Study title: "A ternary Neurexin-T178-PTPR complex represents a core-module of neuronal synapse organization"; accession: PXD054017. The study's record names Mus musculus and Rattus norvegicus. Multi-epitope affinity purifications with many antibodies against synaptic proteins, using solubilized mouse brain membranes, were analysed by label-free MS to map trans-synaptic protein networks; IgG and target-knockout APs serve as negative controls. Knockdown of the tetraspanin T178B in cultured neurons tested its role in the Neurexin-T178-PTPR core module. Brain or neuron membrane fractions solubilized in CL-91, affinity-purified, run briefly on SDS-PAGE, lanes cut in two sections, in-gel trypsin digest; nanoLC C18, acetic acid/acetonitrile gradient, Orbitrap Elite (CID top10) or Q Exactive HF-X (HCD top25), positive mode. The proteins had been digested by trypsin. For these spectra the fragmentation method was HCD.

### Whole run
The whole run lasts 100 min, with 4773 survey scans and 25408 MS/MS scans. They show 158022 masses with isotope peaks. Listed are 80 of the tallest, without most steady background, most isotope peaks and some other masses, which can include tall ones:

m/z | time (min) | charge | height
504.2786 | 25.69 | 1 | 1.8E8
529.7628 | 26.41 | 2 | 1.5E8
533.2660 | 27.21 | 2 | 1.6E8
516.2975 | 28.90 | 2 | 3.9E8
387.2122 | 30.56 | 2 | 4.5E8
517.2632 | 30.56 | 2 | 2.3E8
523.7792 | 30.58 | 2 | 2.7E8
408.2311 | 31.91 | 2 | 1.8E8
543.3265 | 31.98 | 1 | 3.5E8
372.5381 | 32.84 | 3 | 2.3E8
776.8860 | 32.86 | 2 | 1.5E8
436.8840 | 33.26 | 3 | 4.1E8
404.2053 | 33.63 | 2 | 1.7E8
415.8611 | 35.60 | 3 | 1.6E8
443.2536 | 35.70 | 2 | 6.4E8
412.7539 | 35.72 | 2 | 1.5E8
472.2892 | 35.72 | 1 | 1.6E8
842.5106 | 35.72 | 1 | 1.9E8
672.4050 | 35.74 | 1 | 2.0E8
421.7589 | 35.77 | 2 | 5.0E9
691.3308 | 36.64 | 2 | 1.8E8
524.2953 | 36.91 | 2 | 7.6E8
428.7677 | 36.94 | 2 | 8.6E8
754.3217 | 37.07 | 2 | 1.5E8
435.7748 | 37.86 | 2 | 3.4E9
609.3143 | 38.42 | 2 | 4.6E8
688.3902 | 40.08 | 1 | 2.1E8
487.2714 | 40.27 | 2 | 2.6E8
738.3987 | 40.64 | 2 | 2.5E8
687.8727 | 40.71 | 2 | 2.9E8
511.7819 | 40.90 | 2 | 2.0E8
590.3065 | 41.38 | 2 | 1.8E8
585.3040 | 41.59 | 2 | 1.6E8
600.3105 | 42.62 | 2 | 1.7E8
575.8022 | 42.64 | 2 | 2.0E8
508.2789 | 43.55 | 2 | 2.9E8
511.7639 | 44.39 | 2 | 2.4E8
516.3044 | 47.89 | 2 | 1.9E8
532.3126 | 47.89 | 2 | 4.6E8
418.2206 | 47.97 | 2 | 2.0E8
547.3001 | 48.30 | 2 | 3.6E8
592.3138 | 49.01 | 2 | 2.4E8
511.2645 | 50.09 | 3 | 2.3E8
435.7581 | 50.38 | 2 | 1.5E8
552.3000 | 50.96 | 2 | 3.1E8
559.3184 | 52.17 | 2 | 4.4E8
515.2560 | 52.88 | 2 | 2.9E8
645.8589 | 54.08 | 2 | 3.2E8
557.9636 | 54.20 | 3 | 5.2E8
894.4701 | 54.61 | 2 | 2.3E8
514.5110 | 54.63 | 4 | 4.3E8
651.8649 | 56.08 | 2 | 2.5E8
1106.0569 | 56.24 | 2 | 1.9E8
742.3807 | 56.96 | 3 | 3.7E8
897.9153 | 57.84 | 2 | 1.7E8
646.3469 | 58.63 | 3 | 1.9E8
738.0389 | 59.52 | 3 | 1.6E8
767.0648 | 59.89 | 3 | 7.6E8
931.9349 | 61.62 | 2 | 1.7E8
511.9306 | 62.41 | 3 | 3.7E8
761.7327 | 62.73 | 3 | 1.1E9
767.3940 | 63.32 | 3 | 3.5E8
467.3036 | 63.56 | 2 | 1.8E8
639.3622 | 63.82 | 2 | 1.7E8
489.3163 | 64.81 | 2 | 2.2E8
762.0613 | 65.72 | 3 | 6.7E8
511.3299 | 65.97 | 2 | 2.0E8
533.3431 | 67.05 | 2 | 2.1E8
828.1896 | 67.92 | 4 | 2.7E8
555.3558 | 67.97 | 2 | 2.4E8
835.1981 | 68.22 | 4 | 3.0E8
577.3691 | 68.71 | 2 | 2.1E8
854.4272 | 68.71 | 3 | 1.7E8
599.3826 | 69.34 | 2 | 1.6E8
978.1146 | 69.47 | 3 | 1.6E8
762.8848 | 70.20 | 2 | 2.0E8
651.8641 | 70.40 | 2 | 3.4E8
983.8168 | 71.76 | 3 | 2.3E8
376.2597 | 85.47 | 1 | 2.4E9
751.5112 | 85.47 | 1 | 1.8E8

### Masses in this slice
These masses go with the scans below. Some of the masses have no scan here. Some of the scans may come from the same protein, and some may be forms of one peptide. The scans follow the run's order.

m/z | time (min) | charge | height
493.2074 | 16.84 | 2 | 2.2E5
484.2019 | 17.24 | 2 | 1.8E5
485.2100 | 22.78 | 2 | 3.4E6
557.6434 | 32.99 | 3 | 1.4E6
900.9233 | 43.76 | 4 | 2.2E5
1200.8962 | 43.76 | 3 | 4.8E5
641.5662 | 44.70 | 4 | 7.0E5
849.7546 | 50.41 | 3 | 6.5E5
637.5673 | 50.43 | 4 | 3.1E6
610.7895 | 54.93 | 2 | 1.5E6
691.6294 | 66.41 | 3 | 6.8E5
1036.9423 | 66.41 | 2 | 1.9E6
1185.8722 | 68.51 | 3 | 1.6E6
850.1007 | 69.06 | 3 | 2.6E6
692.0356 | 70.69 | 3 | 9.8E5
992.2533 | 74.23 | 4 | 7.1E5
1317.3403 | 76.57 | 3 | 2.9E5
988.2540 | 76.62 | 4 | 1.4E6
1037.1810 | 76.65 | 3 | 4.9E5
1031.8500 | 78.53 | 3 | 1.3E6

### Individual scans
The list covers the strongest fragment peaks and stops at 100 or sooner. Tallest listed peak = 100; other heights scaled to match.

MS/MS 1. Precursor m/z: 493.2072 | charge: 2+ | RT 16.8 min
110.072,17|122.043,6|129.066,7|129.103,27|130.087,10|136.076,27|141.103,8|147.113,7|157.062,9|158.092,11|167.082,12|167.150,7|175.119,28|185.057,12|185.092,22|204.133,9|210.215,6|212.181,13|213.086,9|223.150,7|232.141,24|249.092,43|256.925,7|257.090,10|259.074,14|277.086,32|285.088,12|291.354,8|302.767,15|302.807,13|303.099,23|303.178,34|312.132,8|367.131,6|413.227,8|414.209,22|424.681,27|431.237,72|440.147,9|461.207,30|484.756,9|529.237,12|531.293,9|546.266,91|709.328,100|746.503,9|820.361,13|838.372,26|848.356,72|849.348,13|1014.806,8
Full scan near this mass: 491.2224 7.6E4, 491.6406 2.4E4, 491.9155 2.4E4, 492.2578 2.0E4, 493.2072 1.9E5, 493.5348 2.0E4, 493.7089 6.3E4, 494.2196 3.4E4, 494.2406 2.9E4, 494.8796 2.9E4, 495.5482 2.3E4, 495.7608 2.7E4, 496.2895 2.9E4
Interpretation: M[+15.9949]EYDQAGR
Confidence in the match: 99%
Ion assignments: [(709.328, "y6"), (546.266, "y5"), (431.237, "y4"), (249.092, "a2"), (303.178, "y3"), (277.086, "b2"), (461.207, "prec-CH4SO 2+"), (175.119, "y1"), (136.076, "imm Y"), (838.372, "y7"), (232.141, "y2"), (414.209, "y4-NH3"), (259.074, "b2-H2O"), (820.361, "y7-H2O"), (529.237, "y5-NH3"), (158.092, "y1-NH3"), (213.086, "b2-CH4SO"), (440.147, "b3"), (413.227, "y4-H2O"), (129.066, "internal AG")]

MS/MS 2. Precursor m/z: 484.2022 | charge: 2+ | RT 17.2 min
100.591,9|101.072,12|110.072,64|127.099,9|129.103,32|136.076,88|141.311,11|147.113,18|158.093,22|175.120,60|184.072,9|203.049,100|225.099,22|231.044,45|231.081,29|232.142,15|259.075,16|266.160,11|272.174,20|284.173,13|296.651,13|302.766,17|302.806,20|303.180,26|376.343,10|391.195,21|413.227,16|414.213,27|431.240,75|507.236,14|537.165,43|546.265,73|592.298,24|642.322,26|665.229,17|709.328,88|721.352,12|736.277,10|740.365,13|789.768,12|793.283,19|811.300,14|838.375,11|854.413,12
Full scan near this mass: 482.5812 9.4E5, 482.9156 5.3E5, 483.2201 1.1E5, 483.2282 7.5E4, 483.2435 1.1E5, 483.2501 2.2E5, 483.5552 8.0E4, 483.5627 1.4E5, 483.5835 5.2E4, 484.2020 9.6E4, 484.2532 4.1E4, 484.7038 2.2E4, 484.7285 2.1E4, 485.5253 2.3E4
Compared with scan 1, the neutral mass is about 18.01 Da lighter. Recurring here: that scan's y1, y2, y3, y4, y5 and y6. Moved by the same mass: that scan's b2 to 259.075.
Interpretation: M[+15.9949]E[-18.0106]YDQAGR
Confidence in the match: 90%
Ion assignments: [(136.076, "imm Y"), (709.328, "y6"), (431.240, "y4"), (546.265, "y5"), (175.120, "y1"), (537.165, "b4"), (231.081, "a2"), (414.213, "y4-NH3"), (303.180, "y3"), (158.093, "y1-NH3"), (793.283, "b7"), (665.229, "b5"), (413.227, "y4-H2O"), (259.075, "b2"), (232.142, "y2"), (101.072, "imm Q")]

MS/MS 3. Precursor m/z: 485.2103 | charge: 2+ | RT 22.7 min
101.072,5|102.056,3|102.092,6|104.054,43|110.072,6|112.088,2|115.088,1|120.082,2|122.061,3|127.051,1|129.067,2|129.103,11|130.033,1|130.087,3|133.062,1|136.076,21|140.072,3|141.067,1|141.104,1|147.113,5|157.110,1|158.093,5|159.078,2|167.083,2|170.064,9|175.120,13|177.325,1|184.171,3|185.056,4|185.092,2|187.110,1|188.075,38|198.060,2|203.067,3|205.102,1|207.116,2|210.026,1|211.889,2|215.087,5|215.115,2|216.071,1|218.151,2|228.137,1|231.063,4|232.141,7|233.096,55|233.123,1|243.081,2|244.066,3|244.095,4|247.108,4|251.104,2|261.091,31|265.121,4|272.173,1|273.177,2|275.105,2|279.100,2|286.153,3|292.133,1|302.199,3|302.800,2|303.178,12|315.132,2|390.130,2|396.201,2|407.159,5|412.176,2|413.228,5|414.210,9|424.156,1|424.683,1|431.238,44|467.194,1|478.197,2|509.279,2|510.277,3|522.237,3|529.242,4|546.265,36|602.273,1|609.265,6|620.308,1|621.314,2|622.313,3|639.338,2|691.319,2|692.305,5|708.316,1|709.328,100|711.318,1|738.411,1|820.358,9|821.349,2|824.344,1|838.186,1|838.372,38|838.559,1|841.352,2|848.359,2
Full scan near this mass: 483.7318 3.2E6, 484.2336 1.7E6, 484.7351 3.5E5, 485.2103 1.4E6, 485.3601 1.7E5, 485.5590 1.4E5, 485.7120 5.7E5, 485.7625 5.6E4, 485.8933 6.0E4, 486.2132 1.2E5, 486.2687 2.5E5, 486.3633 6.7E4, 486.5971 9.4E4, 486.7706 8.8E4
Against scan 1, this peptide measures about 15.99 Da lighter. Recurring here: scan 1's y1, y2, y3, y4, y5, y6 and y7. Moved by the same mass: scan 1's b2 to 261.091, b3 to 424.156.
Interpretation: MEYDQAGR
Confidence in the match: 99%
Ion assignments: [(709.328, "y6"), (233.096, "a2"), (431.238, "y4"), (104.054, "imm M"), (838.372, "y7"), (546.265, "y5"), (261.091, "b2"), (136.076, "imm Y"), (175.120, "y1"), (303.178, "y3"), (820.358, "y7-H2O"), (414.210, "y4-NH3"), (232.141, "y2"), (413.228, "y4-H2O"), (692.305, "y6-NH3"), (158.093, "y1-NH3"), (407.159, "internal YDQ"), (101.072, "imm Q"), (265.121, "y5-NH3 2+"), (244.095, "internal DQ"), (529.242, "y5-NH3"), (102.056, "imm E"), (286.153, "y3-NH3"), (215.115, "y2-NH3"), (279.100, "internal YD"), (821.349, "y7-NH3"), (691.319, "y6-H2O"), (112.088, "imm R-NH3"), (251.104, "internal YD-CO"), (129.067, "internal AG"), (243.081, "b2-H2O"), (478.197, "internal YDQA"), (315.132, "internal DQA"), (157.110, "y1-H2O"), (424.156, "b3")]

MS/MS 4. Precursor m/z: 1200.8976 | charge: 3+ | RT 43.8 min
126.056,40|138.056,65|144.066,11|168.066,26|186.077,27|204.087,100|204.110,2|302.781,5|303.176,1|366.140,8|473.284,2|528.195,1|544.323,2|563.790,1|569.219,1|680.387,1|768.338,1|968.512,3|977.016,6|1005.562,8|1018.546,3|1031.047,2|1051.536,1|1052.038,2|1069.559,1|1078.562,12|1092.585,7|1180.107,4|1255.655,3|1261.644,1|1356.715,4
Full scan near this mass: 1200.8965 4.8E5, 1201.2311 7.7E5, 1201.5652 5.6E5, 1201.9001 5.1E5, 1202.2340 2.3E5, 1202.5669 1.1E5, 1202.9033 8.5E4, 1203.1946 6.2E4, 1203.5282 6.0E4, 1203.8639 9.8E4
Interpretation: LNGVNVTYSPGGHIAGIQR, glycosylated (about 1648 Da of glycan, composition uncertain)
Confidence in the match: 90%
Ion assignments: [(204.087, "ox HexNAc"), (138.056, "ox HexNAc fragment"), (186.077, "ox HexNAc-H2O"), (168.066, "ox HexNAc-2H2O"), (1078.562, "Y1 2+"), (144.066, "ox HexNAc fragment"), (1005.562, "y10"), (366.140, "ox HexHexNAc"), (1092.585, "y11"), (977.016, "Y0 2+"), (1356.715, "y13"), (1180.107, "Y2 2+"), (1255.655, "y12"), (473.284, "y4"), (544.323, "y5"), (303.176, "y2"), (528.195, "ox Hex2HexNAc")]

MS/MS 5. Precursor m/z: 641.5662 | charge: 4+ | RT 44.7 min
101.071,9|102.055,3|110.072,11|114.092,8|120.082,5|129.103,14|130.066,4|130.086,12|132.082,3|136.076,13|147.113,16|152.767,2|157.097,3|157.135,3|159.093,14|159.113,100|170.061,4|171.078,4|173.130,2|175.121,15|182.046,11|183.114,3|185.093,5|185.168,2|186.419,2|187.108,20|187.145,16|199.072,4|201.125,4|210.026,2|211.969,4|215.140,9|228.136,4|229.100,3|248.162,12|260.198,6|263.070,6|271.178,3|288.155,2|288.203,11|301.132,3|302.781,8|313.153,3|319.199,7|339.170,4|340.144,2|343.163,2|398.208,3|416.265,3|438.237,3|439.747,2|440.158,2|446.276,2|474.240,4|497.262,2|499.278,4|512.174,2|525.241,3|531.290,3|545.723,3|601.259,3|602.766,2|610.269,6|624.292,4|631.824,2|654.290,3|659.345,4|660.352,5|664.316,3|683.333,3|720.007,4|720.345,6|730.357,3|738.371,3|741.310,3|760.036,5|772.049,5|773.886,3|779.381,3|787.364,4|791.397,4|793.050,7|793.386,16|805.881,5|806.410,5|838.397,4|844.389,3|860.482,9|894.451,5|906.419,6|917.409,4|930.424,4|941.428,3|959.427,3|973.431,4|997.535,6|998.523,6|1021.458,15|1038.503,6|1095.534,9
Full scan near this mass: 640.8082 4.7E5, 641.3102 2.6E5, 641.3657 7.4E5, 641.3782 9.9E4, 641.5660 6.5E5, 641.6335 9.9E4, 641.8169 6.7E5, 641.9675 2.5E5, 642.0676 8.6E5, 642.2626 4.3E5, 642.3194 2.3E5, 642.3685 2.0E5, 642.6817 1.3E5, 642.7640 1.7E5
Interpretation: SVTTQGHELAM[+15.9949]MTYHGNSGLLATK
Confidence in the match: 50%
Other possibilities: SVTTQGHELAMM[+15.9949]TYHGNSGLLATK - 40%
The site of the modification is ambiguous.
Ion assignments (first sequence): [(159.113, "a2"), (187.108, "b2"), (147.113, "y1"), (793.386, "y22 3+ M+1"), (129.103, "y1-H2O"), (136.076, "imm Y"), (248.162, "y2"), (130.086, "y1-NH3"), (110.072, "imm H"), (101.071, "imm Q"), (860.482, "y9"), (319.199, "y3"), (793.050, "y22 3+"), (997.535, "y10"), (805.881, "y15 2+"), (499.278, "y10 2+"), (773.886, "y15-CH4SO 2+"), (102.055, "imm E"), (288.155, "b3")]
Probable second peptide in the scan: DM[+15.9949]DDEESWIK (2+, m/z 642.26): y2 260.198, b2 263.070, y3 446.276, y6 791.397, y7 906.419, y8 1021.458

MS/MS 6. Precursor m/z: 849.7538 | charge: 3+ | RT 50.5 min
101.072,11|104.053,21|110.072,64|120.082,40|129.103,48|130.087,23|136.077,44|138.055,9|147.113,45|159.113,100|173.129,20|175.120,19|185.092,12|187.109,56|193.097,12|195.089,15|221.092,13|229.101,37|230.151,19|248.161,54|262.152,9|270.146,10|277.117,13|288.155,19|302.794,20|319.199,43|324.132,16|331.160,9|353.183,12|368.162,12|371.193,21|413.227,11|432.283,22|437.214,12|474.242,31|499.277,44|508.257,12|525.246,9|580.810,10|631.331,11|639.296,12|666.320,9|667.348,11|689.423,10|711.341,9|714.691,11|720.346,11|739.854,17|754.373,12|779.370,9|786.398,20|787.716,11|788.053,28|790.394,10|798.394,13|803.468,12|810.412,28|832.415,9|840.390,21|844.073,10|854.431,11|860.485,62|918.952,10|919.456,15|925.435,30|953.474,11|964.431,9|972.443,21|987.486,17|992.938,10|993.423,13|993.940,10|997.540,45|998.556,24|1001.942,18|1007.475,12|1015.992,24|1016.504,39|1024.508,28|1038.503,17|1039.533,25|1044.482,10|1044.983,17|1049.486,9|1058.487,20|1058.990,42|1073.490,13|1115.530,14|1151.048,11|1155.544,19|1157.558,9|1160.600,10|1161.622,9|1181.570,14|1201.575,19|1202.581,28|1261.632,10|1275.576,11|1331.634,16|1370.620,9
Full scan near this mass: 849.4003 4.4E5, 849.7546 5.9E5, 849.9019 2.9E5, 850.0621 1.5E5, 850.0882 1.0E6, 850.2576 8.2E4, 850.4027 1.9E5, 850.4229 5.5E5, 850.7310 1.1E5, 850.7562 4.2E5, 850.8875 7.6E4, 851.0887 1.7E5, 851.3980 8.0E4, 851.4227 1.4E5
Interpretation: SVTTQGHELAMMTYHGNSGLLATK
Confidence in the match: 99%
Ion assignments: [(159.113, "a2"), (110.072, "imm H"), (860.485, "y9"), (187.109, "b2"), (248.161, "y2"), (129.103, "y1-H2O"), (147.113, "y1"), (997.540, "y10"), (136.077, "imm Y"), (499.277, "y10 2+"), (319.199, "y3"), (1058.990, "b20 2+ M+1"), (788.053, "y22 3+ M+1"), (1024.508, "b10"), (1015.992, "y19 2+"), (130.087, "y1-NH3"), (432.283, "y4"), (104.053, "imm M"), (371.193, "b4-H2O"), (840.390, "b8"), (1058.487, "b20 2+"), (288.155, "b3"), (230.151, "y2-H2O"), (1155.544, "b11"), (1001.942, "b19 2+"), (987.486, "y18 2+"), (324.132, "internal GHE"), (919.456, "y17 2+ M+1"), (195.089, "internal GH"), (993.423, "b19-NH3 2+"), (1007.475, "b10-NH3"), (437.214, "internal GHEL"), (803.468, "y8"), (101.072, "imm Q"), (787.716, "y22 3+"), (631.331, "y12 2+"), (953.474, "b9"), (854.431, "y16 2+"), (580.810, "y11 2+"), (270.146, "b3-H2O"), (844.073, "prec-NH3 3+"), (1160.600, "y11"), (918.952, "y17 2+"), (689.423, "y7"), (992.938, "b19-H2O 2+"), (1370.620, "b13-NH3"), (1049.486, "b20-H2O 2+"), (964.431, "b18-H2O 2+"), (711.341, "b7"), (331.160, "internal TTQ")]

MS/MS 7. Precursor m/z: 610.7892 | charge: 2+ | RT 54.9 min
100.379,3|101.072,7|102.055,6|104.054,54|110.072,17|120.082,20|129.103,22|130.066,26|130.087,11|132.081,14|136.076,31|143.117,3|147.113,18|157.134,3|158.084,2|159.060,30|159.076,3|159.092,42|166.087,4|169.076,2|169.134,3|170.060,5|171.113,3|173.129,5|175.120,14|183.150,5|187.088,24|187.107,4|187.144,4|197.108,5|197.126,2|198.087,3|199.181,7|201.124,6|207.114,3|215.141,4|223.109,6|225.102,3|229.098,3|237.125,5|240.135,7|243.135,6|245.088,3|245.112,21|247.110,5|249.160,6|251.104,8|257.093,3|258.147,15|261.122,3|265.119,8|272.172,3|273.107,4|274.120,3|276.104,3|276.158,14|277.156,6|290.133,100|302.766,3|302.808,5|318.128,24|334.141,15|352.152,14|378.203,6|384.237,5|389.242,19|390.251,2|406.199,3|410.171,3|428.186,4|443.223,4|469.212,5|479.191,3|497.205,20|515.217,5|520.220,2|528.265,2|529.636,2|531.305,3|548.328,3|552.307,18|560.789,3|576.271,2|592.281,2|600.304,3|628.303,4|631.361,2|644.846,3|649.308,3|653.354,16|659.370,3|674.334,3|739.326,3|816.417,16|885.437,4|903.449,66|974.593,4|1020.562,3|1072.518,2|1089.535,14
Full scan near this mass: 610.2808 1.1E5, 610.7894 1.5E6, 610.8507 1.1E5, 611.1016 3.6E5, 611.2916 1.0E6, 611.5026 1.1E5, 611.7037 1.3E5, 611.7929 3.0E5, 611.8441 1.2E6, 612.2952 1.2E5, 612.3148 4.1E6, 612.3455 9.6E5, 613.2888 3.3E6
Interpretation: MWSYTYLEK
Confidence in the match: 99%
Ion assignments: [(290.133, "a2"), (903.449, "y7"), (104.054, "imm M"), (159.092, "imm W"), (136.076, "imm Y"), (318.128, "b2"), (129.103, "y1-H2O"), (389.242, "y3"), (552.307, "y4"), (147.113, "y1"), (653.354, "y5"), (816.417, "y6"), (334.141, "internal SYT-H2O"), (258.147, "y2-H2O"), (352.152, "internal SYT"), (1089.535, "y8"), (276.158, "y2"), (130.087, "y1-NH3"), (265.119, "internal YT"), (251.104, "internal SY"), (102.055, "imm E"), (378.203, "internal TYL"), (277.156, "internal YL"), (249.160, "internal YL-CO"), (243.135, "internal LE"), (223.109, "internal SY-CO"), (237.125, "internal YT-CO"), (515.217, "internal SYTY"), (247.110, "internal YT-H2O"), (885.437, "y7-H2O"), (443.223, "y7-H2O 2+"), (215.141, "internal LE-CO"), (428.186, "internal YTY"), (410.171, "internal YTY-H2O"), (406.199, "internal YLE"), (274.120, "internal WS")]

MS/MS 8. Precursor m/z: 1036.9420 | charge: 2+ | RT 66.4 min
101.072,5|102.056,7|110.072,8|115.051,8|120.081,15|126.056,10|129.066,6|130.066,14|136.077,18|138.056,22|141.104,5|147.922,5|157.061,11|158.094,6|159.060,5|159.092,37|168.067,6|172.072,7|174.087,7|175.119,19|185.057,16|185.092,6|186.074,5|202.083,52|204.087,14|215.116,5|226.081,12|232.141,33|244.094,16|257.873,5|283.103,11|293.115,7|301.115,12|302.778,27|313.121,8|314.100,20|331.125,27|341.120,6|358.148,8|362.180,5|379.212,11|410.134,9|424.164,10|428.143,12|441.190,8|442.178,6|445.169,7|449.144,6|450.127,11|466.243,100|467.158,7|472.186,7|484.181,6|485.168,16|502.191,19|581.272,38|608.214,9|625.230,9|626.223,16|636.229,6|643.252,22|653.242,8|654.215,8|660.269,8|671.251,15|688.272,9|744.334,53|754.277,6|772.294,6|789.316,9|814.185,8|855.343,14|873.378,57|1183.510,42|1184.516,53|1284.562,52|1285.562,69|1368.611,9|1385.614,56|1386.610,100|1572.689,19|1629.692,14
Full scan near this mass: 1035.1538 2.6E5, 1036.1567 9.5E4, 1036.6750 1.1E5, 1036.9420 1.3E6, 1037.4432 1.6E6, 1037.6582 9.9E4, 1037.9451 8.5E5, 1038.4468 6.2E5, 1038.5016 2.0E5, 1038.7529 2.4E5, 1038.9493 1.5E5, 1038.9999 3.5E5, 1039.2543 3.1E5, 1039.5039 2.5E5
Interpretation: SNENGWTTFYEYDSFGR
Confidence in the match: 99%
Ion assignments: [(466.243, "y4"), (1285.562, "y10 M+1"), (873.378, "y7"), (1385.614, "y11"), (1184.516, "y9 M+1"), (744.334, "y6"), (202.083, "b2"), (1284.562, "y10"), (1183.510, "y9"), (581.272, "y5"), (159.092, "imm W"), (232.141, "y2"), (331.125, "b3"), (314.100, "b3-NH3"), (502.191, "b5"), (175.119, "y1"), (136.077, "imm Y"), (485.168, "b5-NH3"), (185.057, "b2-NH3"), (244.094, "internal NE"), (671.251, "b6-NH3"), (120.081, "imm F"), (301.115, "internal ENG"), (226.081, "internal NE-H2O"), (428.143, "b4-NH3"), (379.212, "y3"), (283.103, "internal ENG-H2O"), (688.272, "b6"), (789.316, "b7"), (445.169, "b4"), (174.087, "a2"), (102.056, "imm E"), (172.072, "internal NG"), (293.115, "internal YE"), (158.094, "y1-NH3"), (772.294, "b7-NH3"), (484.181, "b5-H2O"), (215.116, "y2-NH3"), (362.180, "y3-NH3")]

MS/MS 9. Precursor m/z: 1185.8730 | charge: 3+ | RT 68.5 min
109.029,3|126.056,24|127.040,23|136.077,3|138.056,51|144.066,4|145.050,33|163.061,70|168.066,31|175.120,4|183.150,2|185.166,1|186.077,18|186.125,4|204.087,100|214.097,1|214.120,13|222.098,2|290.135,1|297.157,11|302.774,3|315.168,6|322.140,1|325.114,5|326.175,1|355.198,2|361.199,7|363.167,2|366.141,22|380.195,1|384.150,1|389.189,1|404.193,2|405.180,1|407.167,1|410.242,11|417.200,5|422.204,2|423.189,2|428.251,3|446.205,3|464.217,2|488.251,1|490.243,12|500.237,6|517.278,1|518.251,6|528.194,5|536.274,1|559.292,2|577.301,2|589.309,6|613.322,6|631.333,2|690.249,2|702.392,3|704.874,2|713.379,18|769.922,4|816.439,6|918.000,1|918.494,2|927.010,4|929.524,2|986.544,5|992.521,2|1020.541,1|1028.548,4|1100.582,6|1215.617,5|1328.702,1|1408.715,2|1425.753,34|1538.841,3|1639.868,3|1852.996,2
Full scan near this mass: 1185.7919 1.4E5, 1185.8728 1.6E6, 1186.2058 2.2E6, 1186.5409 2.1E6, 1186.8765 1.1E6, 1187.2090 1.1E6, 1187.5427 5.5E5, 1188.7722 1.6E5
Interpretation: NVTLPIDNGLNLVEWR plus an N-glycan near 1703 Da; its composition is open
Confidence in the match: 90%
Ion assignments: [(204.087, "ox HexNAc"), (138.056, "ox HexNAc fragment"), (1425.753, "y12"), (168.066, "ox HexNAc-2H2O"), (366.141, "ox HexHexNAc"), (186.077, "ox HexNAc-H2O"), (713.379, "y12 2+"), (214.120, "b2"), (490.243, "y3"), (297.157, "b3-H2O"), (410.242, "b4-H2O"), (361.199, "y2"), (816.439, "y6"), (1100.582, "y9"), (315.168, "b3"), (589.309, "y4"), (528.194, "ox Hex2HexNAc"), (1215.617, "y10"), (986.544, "y8"), (927.010, "Y0 2+"), (144.066, "ox HexNAc fragment"), (175.120, "y1"), (186.125, "a2"), (769.922, "y13 2+"), (1028.548, "Y1 2+"), (428.251, "b4"), (1538.841, "y13"), (702.392, "y5"), (704.874, "y12-NH3 2+"), (1852.996, "Y0"), (1408.715, "y12-NH3"), (929.524, "y7"), (1020.541, "b10-NH3"), (1328.702, "y11")]

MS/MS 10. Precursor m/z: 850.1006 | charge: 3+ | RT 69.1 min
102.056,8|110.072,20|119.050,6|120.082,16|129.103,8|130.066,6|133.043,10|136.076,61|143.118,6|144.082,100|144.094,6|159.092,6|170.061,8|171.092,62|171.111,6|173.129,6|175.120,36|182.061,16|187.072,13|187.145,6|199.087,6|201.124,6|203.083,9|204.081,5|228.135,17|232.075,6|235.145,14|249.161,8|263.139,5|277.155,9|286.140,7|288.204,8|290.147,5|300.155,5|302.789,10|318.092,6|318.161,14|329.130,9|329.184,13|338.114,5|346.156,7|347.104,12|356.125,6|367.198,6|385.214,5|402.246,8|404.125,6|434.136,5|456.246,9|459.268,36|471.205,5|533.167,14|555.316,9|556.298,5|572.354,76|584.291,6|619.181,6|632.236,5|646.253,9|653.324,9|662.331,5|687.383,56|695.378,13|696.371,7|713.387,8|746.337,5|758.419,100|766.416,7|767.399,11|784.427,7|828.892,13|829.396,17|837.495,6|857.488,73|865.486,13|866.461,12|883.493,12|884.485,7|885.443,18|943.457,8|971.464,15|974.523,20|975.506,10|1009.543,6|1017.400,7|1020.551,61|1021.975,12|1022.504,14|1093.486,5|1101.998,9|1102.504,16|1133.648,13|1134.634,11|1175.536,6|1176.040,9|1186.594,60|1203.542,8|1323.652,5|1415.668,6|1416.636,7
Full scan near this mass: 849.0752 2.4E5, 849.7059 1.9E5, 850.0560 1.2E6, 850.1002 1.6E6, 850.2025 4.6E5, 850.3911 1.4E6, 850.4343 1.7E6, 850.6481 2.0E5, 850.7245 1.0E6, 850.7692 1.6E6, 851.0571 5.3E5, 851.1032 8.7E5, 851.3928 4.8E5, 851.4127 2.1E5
Interpretation: LNTPSSLAVC[+57.0215]ADGELYVADLGNIR
Confidence in the match: 99%
Ion assignments: [(758.419, "y7"), (572.354, "y5"), (857.488, "y8"), (1020.551, "y9"), (136.076, "imm Y"), (687.383, "y6"), (459.268, "y4"), (175.120, "y1"), (228.135, "b2"), (235.145, "internal YV-CO"), (695.378, "b7-H2O"), (329.184, "b3"), (187.072, "internal AD"), (865.486, "b9-H2O"), (866.461, "b9-NH3"), (347.104, "internal C[+57.0215]AD"), (883.493, "b9"), (767.399, "b8-NH3"), (133.043, "imm C(cam)"), (456.246, "internal PSSLA"), (555.316, "internal PSSLAV"), (277.155, "internal LY"), (288.204, "y2"), (249.161, "internal LY-CO"), (713.387, "b7"), (102.056, "imm E"), (402.246, "y3"), (286.140, "internal TPS"), (766.416, "b8-H2O"), (784.427, "b8"), (404.125, "internal C[+57.0215]ADG"), (232.075, "internal C[+57.0215]A"), (201.124, "internal SL"), (173.129, "internal SL-CO"), (263.139, "internal YV"), (300.155, "internal GEL"), (204.081, "internal C[+57.0215]A-CO")]

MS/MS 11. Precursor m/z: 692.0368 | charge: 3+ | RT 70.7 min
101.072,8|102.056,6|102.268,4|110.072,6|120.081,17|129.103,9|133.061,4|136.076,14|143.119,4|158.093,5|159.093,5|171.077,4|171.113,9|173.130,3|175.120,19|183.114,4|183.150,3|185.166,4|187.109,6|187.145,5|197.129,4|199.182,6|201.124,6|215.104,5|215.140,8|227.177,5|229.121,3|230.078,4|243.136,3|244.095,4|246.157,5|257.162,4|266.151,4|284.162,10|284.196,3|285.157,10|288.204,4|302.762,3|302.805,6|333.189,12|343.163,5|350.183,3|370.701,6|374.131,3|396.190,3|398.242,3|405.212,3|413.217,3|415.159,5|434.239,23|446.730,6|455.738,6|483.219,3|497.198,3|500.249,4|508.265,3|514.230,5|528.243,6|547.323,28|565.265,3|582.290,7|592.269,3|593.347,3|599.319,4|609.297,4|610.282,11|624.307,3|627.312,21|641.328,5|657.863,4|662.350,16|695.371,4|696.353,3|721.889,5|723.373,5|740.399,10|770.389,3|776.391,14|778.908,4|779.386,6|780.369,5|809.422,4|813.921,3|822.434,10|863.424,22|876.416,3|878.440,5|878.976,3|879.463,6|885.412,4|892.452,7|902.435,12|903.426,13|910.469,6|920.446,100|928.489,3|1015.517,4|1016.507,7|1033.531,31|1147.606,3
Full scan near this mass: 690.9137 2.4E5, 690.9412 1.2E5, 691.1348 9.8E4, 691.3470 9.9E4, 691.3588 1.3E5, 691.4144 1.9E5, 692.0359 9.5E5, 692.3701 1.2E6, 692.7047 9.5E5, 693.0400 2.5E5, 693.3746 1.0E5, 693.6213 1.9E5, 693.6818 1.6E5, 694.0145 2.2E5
Interpretation: VDQNGIISTLLGSNDLTSAR
Confidence in the match: 99%
Ion assignments: [(920.446, "y9"), (1033.531, "y10"), (547.323, "y5"), (434.239, "y4"), (863.424, "y8"), (627.312, "b6"), (175.120, "y1"), (662.350, "y6"), (776.391, "y7"), (903.426, "y9-NH3"), (333.189, "y3"), (902.435, "y9-H2O"), (610.282, "b6-NH3"), (740.399, "b7"), (285.157, "internal NGI"), (171.113, "internal GI"), (101.072, "imm Q"), (215.140, "internal TL"), (1016.507, "y10-NH3"), (910.469, "b9-H2O"), (187.109, "a2"), (201.124, "internal IS"), (199.182, "internal II-CO"), (215.104, "b2"), (187.145, "internal TL-CO"), (723.373, "b7-NH3"), (343.163, "b3"), (158.093, "y1-NH3"), (514.230, "b5"), (227.177, "internal II"), (415.159, "internal DQNG"), (246.157, "y2"), (244.095, "internal DQ"), (143.119, "internal GI-CO"), (1015.517, "y10-H2O"), (599.319, "a6"), (230.078, "internal ND"), (197.129, "internal TL-H2O"), (183.114, "internal IS-H2O"), (609.297, "b6-H2O"), (809.422, "b8-H2O"), (173.130, "internal IS-CO"), (413.217, "internal QNGI"), (398.242, "internal NGII"), (374.131, "internal GSND"), (508.265, "y10-H2O 2+"), (284.196, "internal GII"), (497.198, "b5-NH3"), (229.121, "internal DL")]

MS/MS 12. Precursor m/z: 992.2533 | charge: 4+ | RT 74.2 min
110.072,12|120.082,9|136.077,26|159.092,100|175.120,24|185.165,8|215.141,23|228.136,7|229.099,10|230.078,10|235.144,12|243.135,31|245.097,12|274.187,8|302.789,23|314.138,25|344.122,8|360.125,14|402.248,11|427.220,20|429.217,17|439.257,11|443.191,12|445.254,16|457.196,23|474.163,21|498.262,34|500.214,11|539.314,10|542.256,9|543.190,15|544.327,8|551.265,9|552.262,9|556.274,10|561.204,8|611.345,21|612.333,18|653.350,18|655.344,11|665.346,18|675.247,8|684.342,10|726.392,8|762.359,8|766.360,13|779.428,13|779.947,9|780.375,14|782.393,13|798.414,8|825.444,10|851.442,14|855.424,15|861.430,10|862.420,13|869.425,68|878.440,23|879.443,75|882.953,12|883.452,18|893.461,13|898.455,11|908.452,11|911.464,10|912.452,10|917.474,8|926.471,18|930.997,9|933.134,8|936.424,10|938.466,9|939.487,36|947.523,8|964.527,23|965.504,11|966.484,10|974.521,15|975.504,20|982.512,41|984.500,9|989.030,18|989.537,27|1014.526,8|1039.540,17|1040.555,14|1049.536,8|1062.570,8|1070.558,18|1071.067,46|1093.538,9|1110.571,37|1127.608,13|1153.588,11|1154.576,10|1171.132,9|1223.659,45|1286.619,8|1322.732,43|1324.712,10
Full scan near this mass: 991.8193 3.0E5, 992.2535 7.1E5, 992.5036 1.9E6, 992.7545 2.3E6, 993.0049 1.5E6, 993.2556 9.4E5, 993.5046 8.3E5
Interpretation: LEWPTDLAINPM[+15.9949]DNSLYVLDNNVVLQISENHQVR
Confidence in the match: 99%
Ion assignments: [(159.092, "imm W"), (869.425, "y7"), (1223.659, "y10"), (1322.732, "y11"), (982.512, "y8"), (1110.571, "y9"), (939.487, "y16 2+"), (243.135, "b2"), (989.537, "y17 2+ M+1"), (136.077, "imm Y"), (314.138, "internal PTD"), (175.120, "y1"), (215.141, "a2"), (611.345, "internal PTDLAI"), (427.220, "internal PTDL"), (989.030, "y17 2+"), (612.333, "y10 2+"), (653.350, "y5"), (883.452, "y15 2+ M+1"), (926.471, "b8"), (1070.558, "y18 2+"), (429.217, "b3"), (1039.540, "b9"), (855.424, "b7"), (360.125, "internal PM[+15.9949]D"), (782.393, "y6"), (443.191, "internal DNNV"), (245.097, "internal PM[+15.9949]"), (110.072, "imm H"), (882.953, "y15 2+"), (908.452, "b8-H2O"), (500.214, "internal WPTD"), (1153.588, "b10"), (402.248, "y3"), (539.314, "y4"), (230.078, "internal DN"), (825.444, "y14 2+"), (1093.538, "y9-NH3"), (930.997, "y16-NH3 2+"), (938.466, "y24 3+"), (274.187, "y2"), (344.122, "internal DNN"), (228.136, "internal IN")]

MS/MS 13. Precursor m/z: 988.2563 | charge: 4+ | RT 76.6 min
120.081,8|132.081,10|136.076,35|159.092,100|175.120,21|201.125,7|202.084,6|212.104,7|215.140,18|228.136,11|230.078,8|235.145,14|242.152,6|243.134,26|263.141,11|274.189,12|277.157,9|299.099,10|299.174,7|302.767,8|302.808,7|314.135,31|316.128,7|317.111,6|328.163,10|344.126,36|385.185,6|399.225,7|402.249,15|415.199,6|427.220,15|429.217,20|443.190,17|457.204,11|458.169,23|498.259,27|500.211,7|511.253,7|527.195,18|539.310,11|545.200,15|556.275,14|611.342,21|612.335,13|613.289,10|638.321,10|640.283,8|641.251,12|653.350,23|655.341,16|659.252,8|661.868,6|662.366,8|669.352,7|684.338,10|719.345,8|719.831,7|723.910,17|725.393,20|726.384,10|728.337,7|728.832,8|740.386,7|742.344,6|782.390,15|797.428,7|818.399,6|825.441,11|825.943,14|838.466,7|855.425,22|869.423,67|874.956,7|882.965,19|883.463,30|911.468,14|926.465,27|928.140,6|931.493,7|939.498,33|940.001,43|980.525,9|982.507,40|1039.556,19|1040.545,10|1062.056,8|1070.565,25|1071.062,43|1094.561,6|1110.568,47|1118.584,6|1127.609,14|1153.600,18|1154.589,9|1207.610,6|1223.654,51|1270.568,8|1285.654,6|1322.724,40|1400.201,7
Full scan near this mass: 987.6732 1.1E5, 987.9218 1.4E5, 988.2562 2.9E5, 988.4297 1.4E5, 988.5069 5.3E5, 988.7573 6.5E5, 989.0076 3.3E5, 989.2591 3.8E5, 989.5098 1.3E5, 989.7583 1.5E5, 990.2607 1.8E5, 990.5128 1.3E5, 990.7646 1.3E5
Compared with scan 12, the neutral mass is about 15.99 Da lighter. Shared peaks include scan 12's y9, y10, y10 2+, y11, y14 2+, y15 2+, y16 2+ and y18 2+.
Interpretation: LEWPTDLAINPMDNSLYVLDNNVVLQISENHQVR
Confidence in the match: 99%
Ion assignments: [(159.092, "imm W"), (869.423, "y7"), (1223.654, "y10"), (1110.568, "y9"), (1071.062, "y18 2+ M+1"), (940.001, "y16 2+ M+1"), (1322.724, "y11"), (982.507, "y8"), (344.126, "internal PMD"), (136.076, "imm Y"), (939.498, "y16 2+"), (314.135, "internal PTD"), (883.463, "y15 2+ M+1"), (926.465, "b8"), (498.259, "internal PTDLA"), (243.134, "b2"), (1070.565, "y18 2+"), (458.169, "internal NPMD"), (653.350, "y5"), (855.425, "b7"), (175.120, "y1"), (611.342, "internal PTDLAI"), (429.217, "b3"), (882.965, "y15 2+"), (1039.556, "b9"), (215.140, "a2"), (1153.600, "b10"), (443.190, "internal DNNV"), (782.390, "y6"), (402.249, "y3"), (427.220, "internal PTDL"), (825.943, "y14 2+ M+1"), (235.145, "internal YV-CO"), (612.335, "y10 2+"), (274.189, "y2"), (825.441, "y14 2+"), (457.204, "internal LDNN"), (228.136, "internal IN"), (263.141, "internal YV"), (539.310, "y4"), (328.163, "internal NNV"), (299.099, "internal DNS-H2O"), (277.157, "internal LY"), (980.525, "y17-NH3 2+"), (230.078, "internal DN"), (1062.056, "y18-NH3 2+"), (662.366, "y11 2+ M+1"), (212.104, "internal NP"), (201.125, "internal SL"), (299.174, "internal AIN"), (316.128, "internal EW"), (661.868, "y11 2+"), (242.152, "internal LQ"), (385.185, "internal WPT"), (742.344, "b6"), (317.111, "internal DNS"), (202.084, "internal NS"), (1118.584, "y19-NH3 2+")]

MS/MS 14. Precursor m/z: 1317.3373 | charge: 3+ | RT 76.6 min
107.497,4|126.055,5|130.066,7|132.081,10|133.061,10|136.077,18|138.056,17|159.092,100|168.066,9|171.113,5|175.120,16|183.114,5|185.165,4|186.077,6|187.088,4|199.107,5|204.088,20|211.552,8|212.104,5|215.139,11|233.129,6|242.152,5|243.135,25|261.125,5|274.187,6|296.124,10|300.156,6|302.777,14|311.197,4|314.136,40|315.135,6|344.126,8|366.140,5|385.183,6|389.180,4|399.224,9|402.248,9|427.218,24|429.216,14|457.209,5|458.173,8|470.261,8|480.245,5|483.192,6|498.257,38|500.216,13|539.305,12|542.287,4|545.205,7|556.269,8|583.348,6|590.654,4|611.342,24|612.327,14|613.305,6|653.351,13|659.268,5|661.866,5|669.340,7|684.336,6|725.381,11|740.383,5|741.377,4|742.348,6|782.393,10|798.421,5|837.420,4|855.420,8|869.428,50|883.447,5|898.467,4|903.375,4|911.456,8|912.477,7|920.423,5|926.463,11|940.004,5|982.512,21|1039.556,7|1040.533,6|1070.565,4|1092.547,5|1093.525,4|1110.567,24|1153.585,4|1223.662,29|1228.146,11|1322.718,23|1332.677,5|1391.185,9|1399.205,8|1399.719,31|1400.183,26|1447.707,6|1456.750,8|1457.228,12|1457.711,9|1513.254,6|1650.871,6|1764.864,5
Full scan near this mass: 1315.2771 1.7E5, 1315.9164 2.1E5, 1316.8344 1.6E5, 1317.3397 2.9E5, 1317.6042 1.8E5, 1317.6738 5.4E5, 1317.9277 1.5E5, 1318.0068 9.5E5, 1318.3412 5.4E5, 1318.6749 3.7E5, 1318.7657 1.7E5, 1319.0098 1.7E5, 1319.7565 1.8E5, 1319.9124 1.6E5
Same neutral mass as scan 13, at another charge and at about the same time. Shared peaks include scan 13's y7, y8, y9, y10, y10 2+, y11, y11 2+ and y18 2+.
Interpretation: LEWPTDLAINPMDNSLYVLDNNVVLQISENHQVR
Confidence in the match: 99%
Ion assignments: [(159.092, "imm W"), (869.428, "y7"), (314.136, "internal PTD"), (498.257, "internal PTDLA"), (1223.662, "y10"), (243.135, "b2"), (427.218, "internal PTDL"), (1110.567, "y9"), (611.342, "internal PTDLAI"), (1322.718, "y11"), (982.512, "y8"), (136.077, "imm Y"), (175.120, "y1"), (429.216, "b3"), (612.327, "y10 2+"), (653.351, "y5"), (500.216, "internal WPTD"), (539.305, "y4"), (215.139, "a2"), (926.463, "b8"), (296.124, "internal PTD-H2O"), (782.393, "y6"), (402.248, "y3"), (344.126, "internal PMD"), (1399.205, "y24 2+"), (855.420, "b7"), (458.173, "internal NPMD"), (1039.556, "b9"), (545.205, "internal PMDNS"), (274.187, "y2"), (300.156, "internal DLA"), (742.348, "b6"), (1447.707, "y25-NH3 2+"), (199.107, "internal PT"), (1092.547, "y9-H2O"), (171.113, "internal PT-CO"), (661.866, "y11 2+"), (242.152, "internal LQ"), (212.104, "internal NP"), (457.209, "internal LDNN"), (898.467, "a8"), (1153.585, "b10"), (837.420, "b7-H2O"), (1070.565, "y18 2+"), (1093.525, "y9-NH3")]

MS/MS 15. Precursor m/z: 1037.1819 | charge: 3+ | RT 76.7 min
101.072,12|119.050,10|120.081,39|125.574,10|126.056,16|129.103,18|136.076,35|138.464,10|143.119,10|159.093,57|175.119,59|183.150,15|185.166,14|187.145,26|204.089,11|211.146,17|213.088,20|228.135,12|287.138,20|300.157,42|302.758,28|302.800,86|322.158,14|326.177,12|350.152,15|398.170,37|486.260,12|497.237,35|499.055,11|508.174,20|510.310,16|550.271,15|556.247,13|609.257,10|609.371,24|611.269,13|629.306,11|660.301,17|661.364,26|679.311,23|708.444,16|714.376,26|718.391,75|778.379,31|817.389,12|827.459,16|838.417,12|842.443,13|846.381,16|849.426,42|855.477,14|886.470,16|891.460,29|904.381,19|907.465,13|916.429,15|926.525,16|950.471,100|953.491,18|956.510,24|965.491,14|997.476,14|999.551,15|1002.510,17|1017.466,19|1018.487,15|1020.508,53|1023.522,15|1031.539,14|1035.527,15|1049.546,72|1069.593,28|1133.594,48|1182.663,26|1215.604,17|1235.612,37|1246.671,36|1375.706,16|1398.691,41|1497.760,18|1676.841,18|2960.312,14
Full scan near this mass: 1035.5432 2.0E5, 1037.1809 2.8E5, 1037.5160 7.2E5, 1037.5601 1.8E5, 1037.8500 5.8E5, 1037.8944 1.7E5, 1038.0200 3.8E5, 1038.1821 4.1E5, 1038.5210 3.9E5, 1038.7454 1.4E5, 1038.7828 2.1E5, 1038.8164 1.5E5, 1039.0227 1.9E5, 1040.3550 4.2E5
Interpretation: DSTGM[+15.9949]PLWLVVPDGQVYWVTMGTNSALR
Confidence in the match: 99%
Ion assignments: [(950.471, "y9"), (718.391, "y7"), (1049.546, "y10"), (175.119, "y1"), (159.093, "imm W"), (849.426, "y8"), (1398.691, "y12"), (398.170, "internal PDGQ"), (1235.612, "y11"), (136.076, "imm Y"), (497.237, "internal PDGQV"), (661.364, "y6"), (508.174, "b5"), (904.381, "b8"), (1017.466, "b9"), (1497.760, "y13"), (660.301, "internal PDGQVY"), (1215.604, "b11"), (510.310, "internal PLWL"), (708.444, "internal PLWLVV"), (550.271, "internal YWVT"), (997.476, "y18 2+"), (1031.539, "y10-H2O"), (101.072, "imm Q")]

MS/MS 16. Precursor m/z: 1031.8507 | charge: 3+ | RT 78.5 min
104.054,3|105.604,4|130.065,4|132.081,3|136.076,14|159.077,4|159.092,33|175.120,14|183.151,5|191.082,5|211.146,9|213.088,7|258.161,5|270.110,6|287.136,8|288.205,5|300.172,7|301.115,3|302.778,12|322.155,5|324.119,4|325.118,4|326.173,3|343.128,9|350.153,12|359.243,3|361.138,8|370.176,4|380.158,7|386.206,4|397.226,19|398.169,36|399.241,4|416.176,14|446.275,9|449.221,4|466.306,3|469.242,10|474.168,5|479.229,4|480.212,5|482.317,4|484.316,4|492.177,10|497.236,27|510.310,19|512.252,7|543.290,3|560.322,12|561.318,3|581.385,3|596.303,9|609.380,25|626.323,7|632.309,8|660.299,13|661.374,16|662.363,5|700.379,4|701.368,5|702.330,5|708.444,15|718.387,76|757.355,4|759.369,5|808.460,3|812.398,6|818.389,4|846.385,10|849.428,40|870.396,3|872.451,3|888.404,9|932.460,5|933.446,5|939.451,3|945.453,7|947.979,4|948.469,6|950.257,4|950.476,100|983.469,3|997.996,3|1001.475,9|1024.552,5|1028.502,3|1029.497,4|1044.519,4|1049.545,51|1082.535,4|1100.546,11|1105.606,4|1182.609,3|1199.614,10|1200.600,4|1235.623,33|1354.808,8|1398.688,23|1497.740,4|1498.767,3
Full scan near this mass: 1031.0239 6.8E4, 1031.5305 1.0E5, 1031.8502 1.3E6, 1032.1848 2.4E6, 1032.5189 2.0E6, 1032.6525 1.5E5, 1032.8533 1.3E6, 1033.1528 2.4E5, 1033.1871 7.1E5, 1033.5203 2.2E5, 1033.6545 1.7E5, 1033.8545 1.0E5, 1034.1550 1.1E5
Against scan 15, the neutral mass is about 15.99 Da lighter. Recurring here: scan 15's y6, y7, y8, y9, y10, y11, y12 and y13. Moved by the same mass: scan 15's b5 to 492.177, b8 to 888.404, b9 to 1001.475, b11 to 1199.614.
Interpretation: DSTGMPLWLVVPDGQVYWVTMGTNSALR
Confidence in the match: 99%
Ion assignments: [(950.476, "y9"), (718.387, "y7"), (1049.545, "y10"), (849.428, "y8"), (398.169, "internal PDGQ"), (159.092, "imm W"), (1235.623, "y11"), (497.236, "internal PDGQV"), (609.380, "internal PLWLV"), (1398.688, "y12"), (397.226, "internal PLW"), (510.310, "internal PLWL"), (661.374, "y6"), (708.444, "internal PLWLVV"), (175.120, "y1"), (136.076, "imm Y"), (660.299, "internal PDGQVY"), (560.322, "y5"), (350.153, "internal YW"), (1100.546, "b10"), (492.177, "b5"), (1199.614, "b11"), (446.275, "y4"), (211.146, "internal PL"), (888.404, "b8"), (1001.475, "b9"), (343.128, "b4-H2O"), (361.138, "b4"), (300.172, "internal LW"), (213.088, "internal PD"), (270.110, "internal PDG"), (322.155, "internal YW-CO"), (183.151, "internal PL-CO"), (933.446, "y9-NH3"), (474.168, "b5-H2O"), (288.205, "y2"), (932.460, "y9-H2O"), (701.368, "y7-NH3"), (159.077, "internal TG"), (1497.740, "y13"), (700.379, "y7-H2O"), (386.206, "internal NSAL"), (1082.535, "b10-H2O"), (449.221, "internal VYW"), (399.241, "internal WLV"), (359.243, "y3"), (104.054, "imm M"), (939.451, "y17-NH3 2+"), (983.469, "b9-H2O"), (870.396, "b8-H2O"), (543.290, "y5-NH3"), (301.115, "internal DGQ")]

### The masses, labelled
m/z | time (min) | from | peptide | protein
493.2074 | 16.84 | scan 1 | M[+15.9949]EYDQAGR | Tenm4
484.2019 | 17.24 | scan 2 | M[+15.9949]E[-18.0106]YDQAGR | Tenm4
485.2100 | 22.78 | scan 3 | MEYDQAGR | Tenm4
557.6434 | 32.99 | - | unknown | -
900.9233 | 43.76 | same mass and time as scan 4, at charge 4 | LNGVNVTYSPGGHIAGIQR with an N-glycan of about 1648 Da, composition not settled | Tenm4
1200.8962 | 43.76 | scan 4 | LNGVNVTYSPGGHIAGIQR with an N-glycan of about 1648 Da, composition not settled | Tenm4
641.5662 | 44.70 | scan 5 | SVTTQGHELAM[+15.9949]MTYHGNSGLLATK (site uncertain) | Tenm4
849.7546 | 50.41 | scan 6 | SVTTQGHELAMMTYHGNSGLLATK | Tenm4
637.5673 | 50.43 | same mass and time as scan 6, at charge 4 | SVTTQGHELAMMTYHGNSGLLATK | Tenm4
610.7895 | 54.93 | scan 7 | MWSYTYLEK | Tenm4
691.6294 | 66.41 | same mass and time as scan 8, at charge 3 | SNENGWTTFYEYDSFGR | Tenm4
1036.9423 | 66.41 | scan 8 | SNENGWTTFYEYDSFGR | Tenm4
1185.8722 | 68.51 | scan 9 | NVTLPIDNGLNLVEWR carrying about 1703 Da of N-glycan of unsettled composition | Tenm4
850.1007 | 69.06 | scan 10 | LNTPSSLAVC[+57.0215]ADGELYVADLGNIR | Tenm4
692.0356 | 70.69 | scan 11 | VDQNGIISTLLGSNDLTSAR | Tenm4 (or a close relative)
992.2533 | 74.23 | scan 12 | LEWPTDLAINPM[+15.9949]DNSLYVLDNNVVLQISENHQVR | Tenm4
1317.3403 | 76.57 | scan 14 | LEWPTDLAINPMDNSLYVLDNNVVLQISENHQVR | Tenm4
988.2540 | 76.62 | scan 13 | LEWPTDLAINPMDNSLYVLDNNVVLQISENHQVR | Tenm4
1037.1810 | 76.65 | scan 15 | DSTGM[+15.9949]PLWLVVPDGQVYWVTMGTNSALR | Tenm4
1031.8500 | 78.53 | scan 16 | DSTGMPLWLVVPDGQVYWVTMGTNSALR | Tenm4

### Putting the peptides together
- Scans 1, 2, 3, 4, 5, 6, 7, 8, 9, 10, 11, 12, 13, 14, 15 and 16: 10 peptides of Teneurin-4 (Tenm4, Q3UHK6, Mus musculus). These scans cover residues 1374-1393, 1408-1441, 1538-1561, 1636-1704, 1801-1816, 1882-1900, 1907-1914 and 1925-1933 of its 2771 residues. 1 of the peptides could also come from a close relative.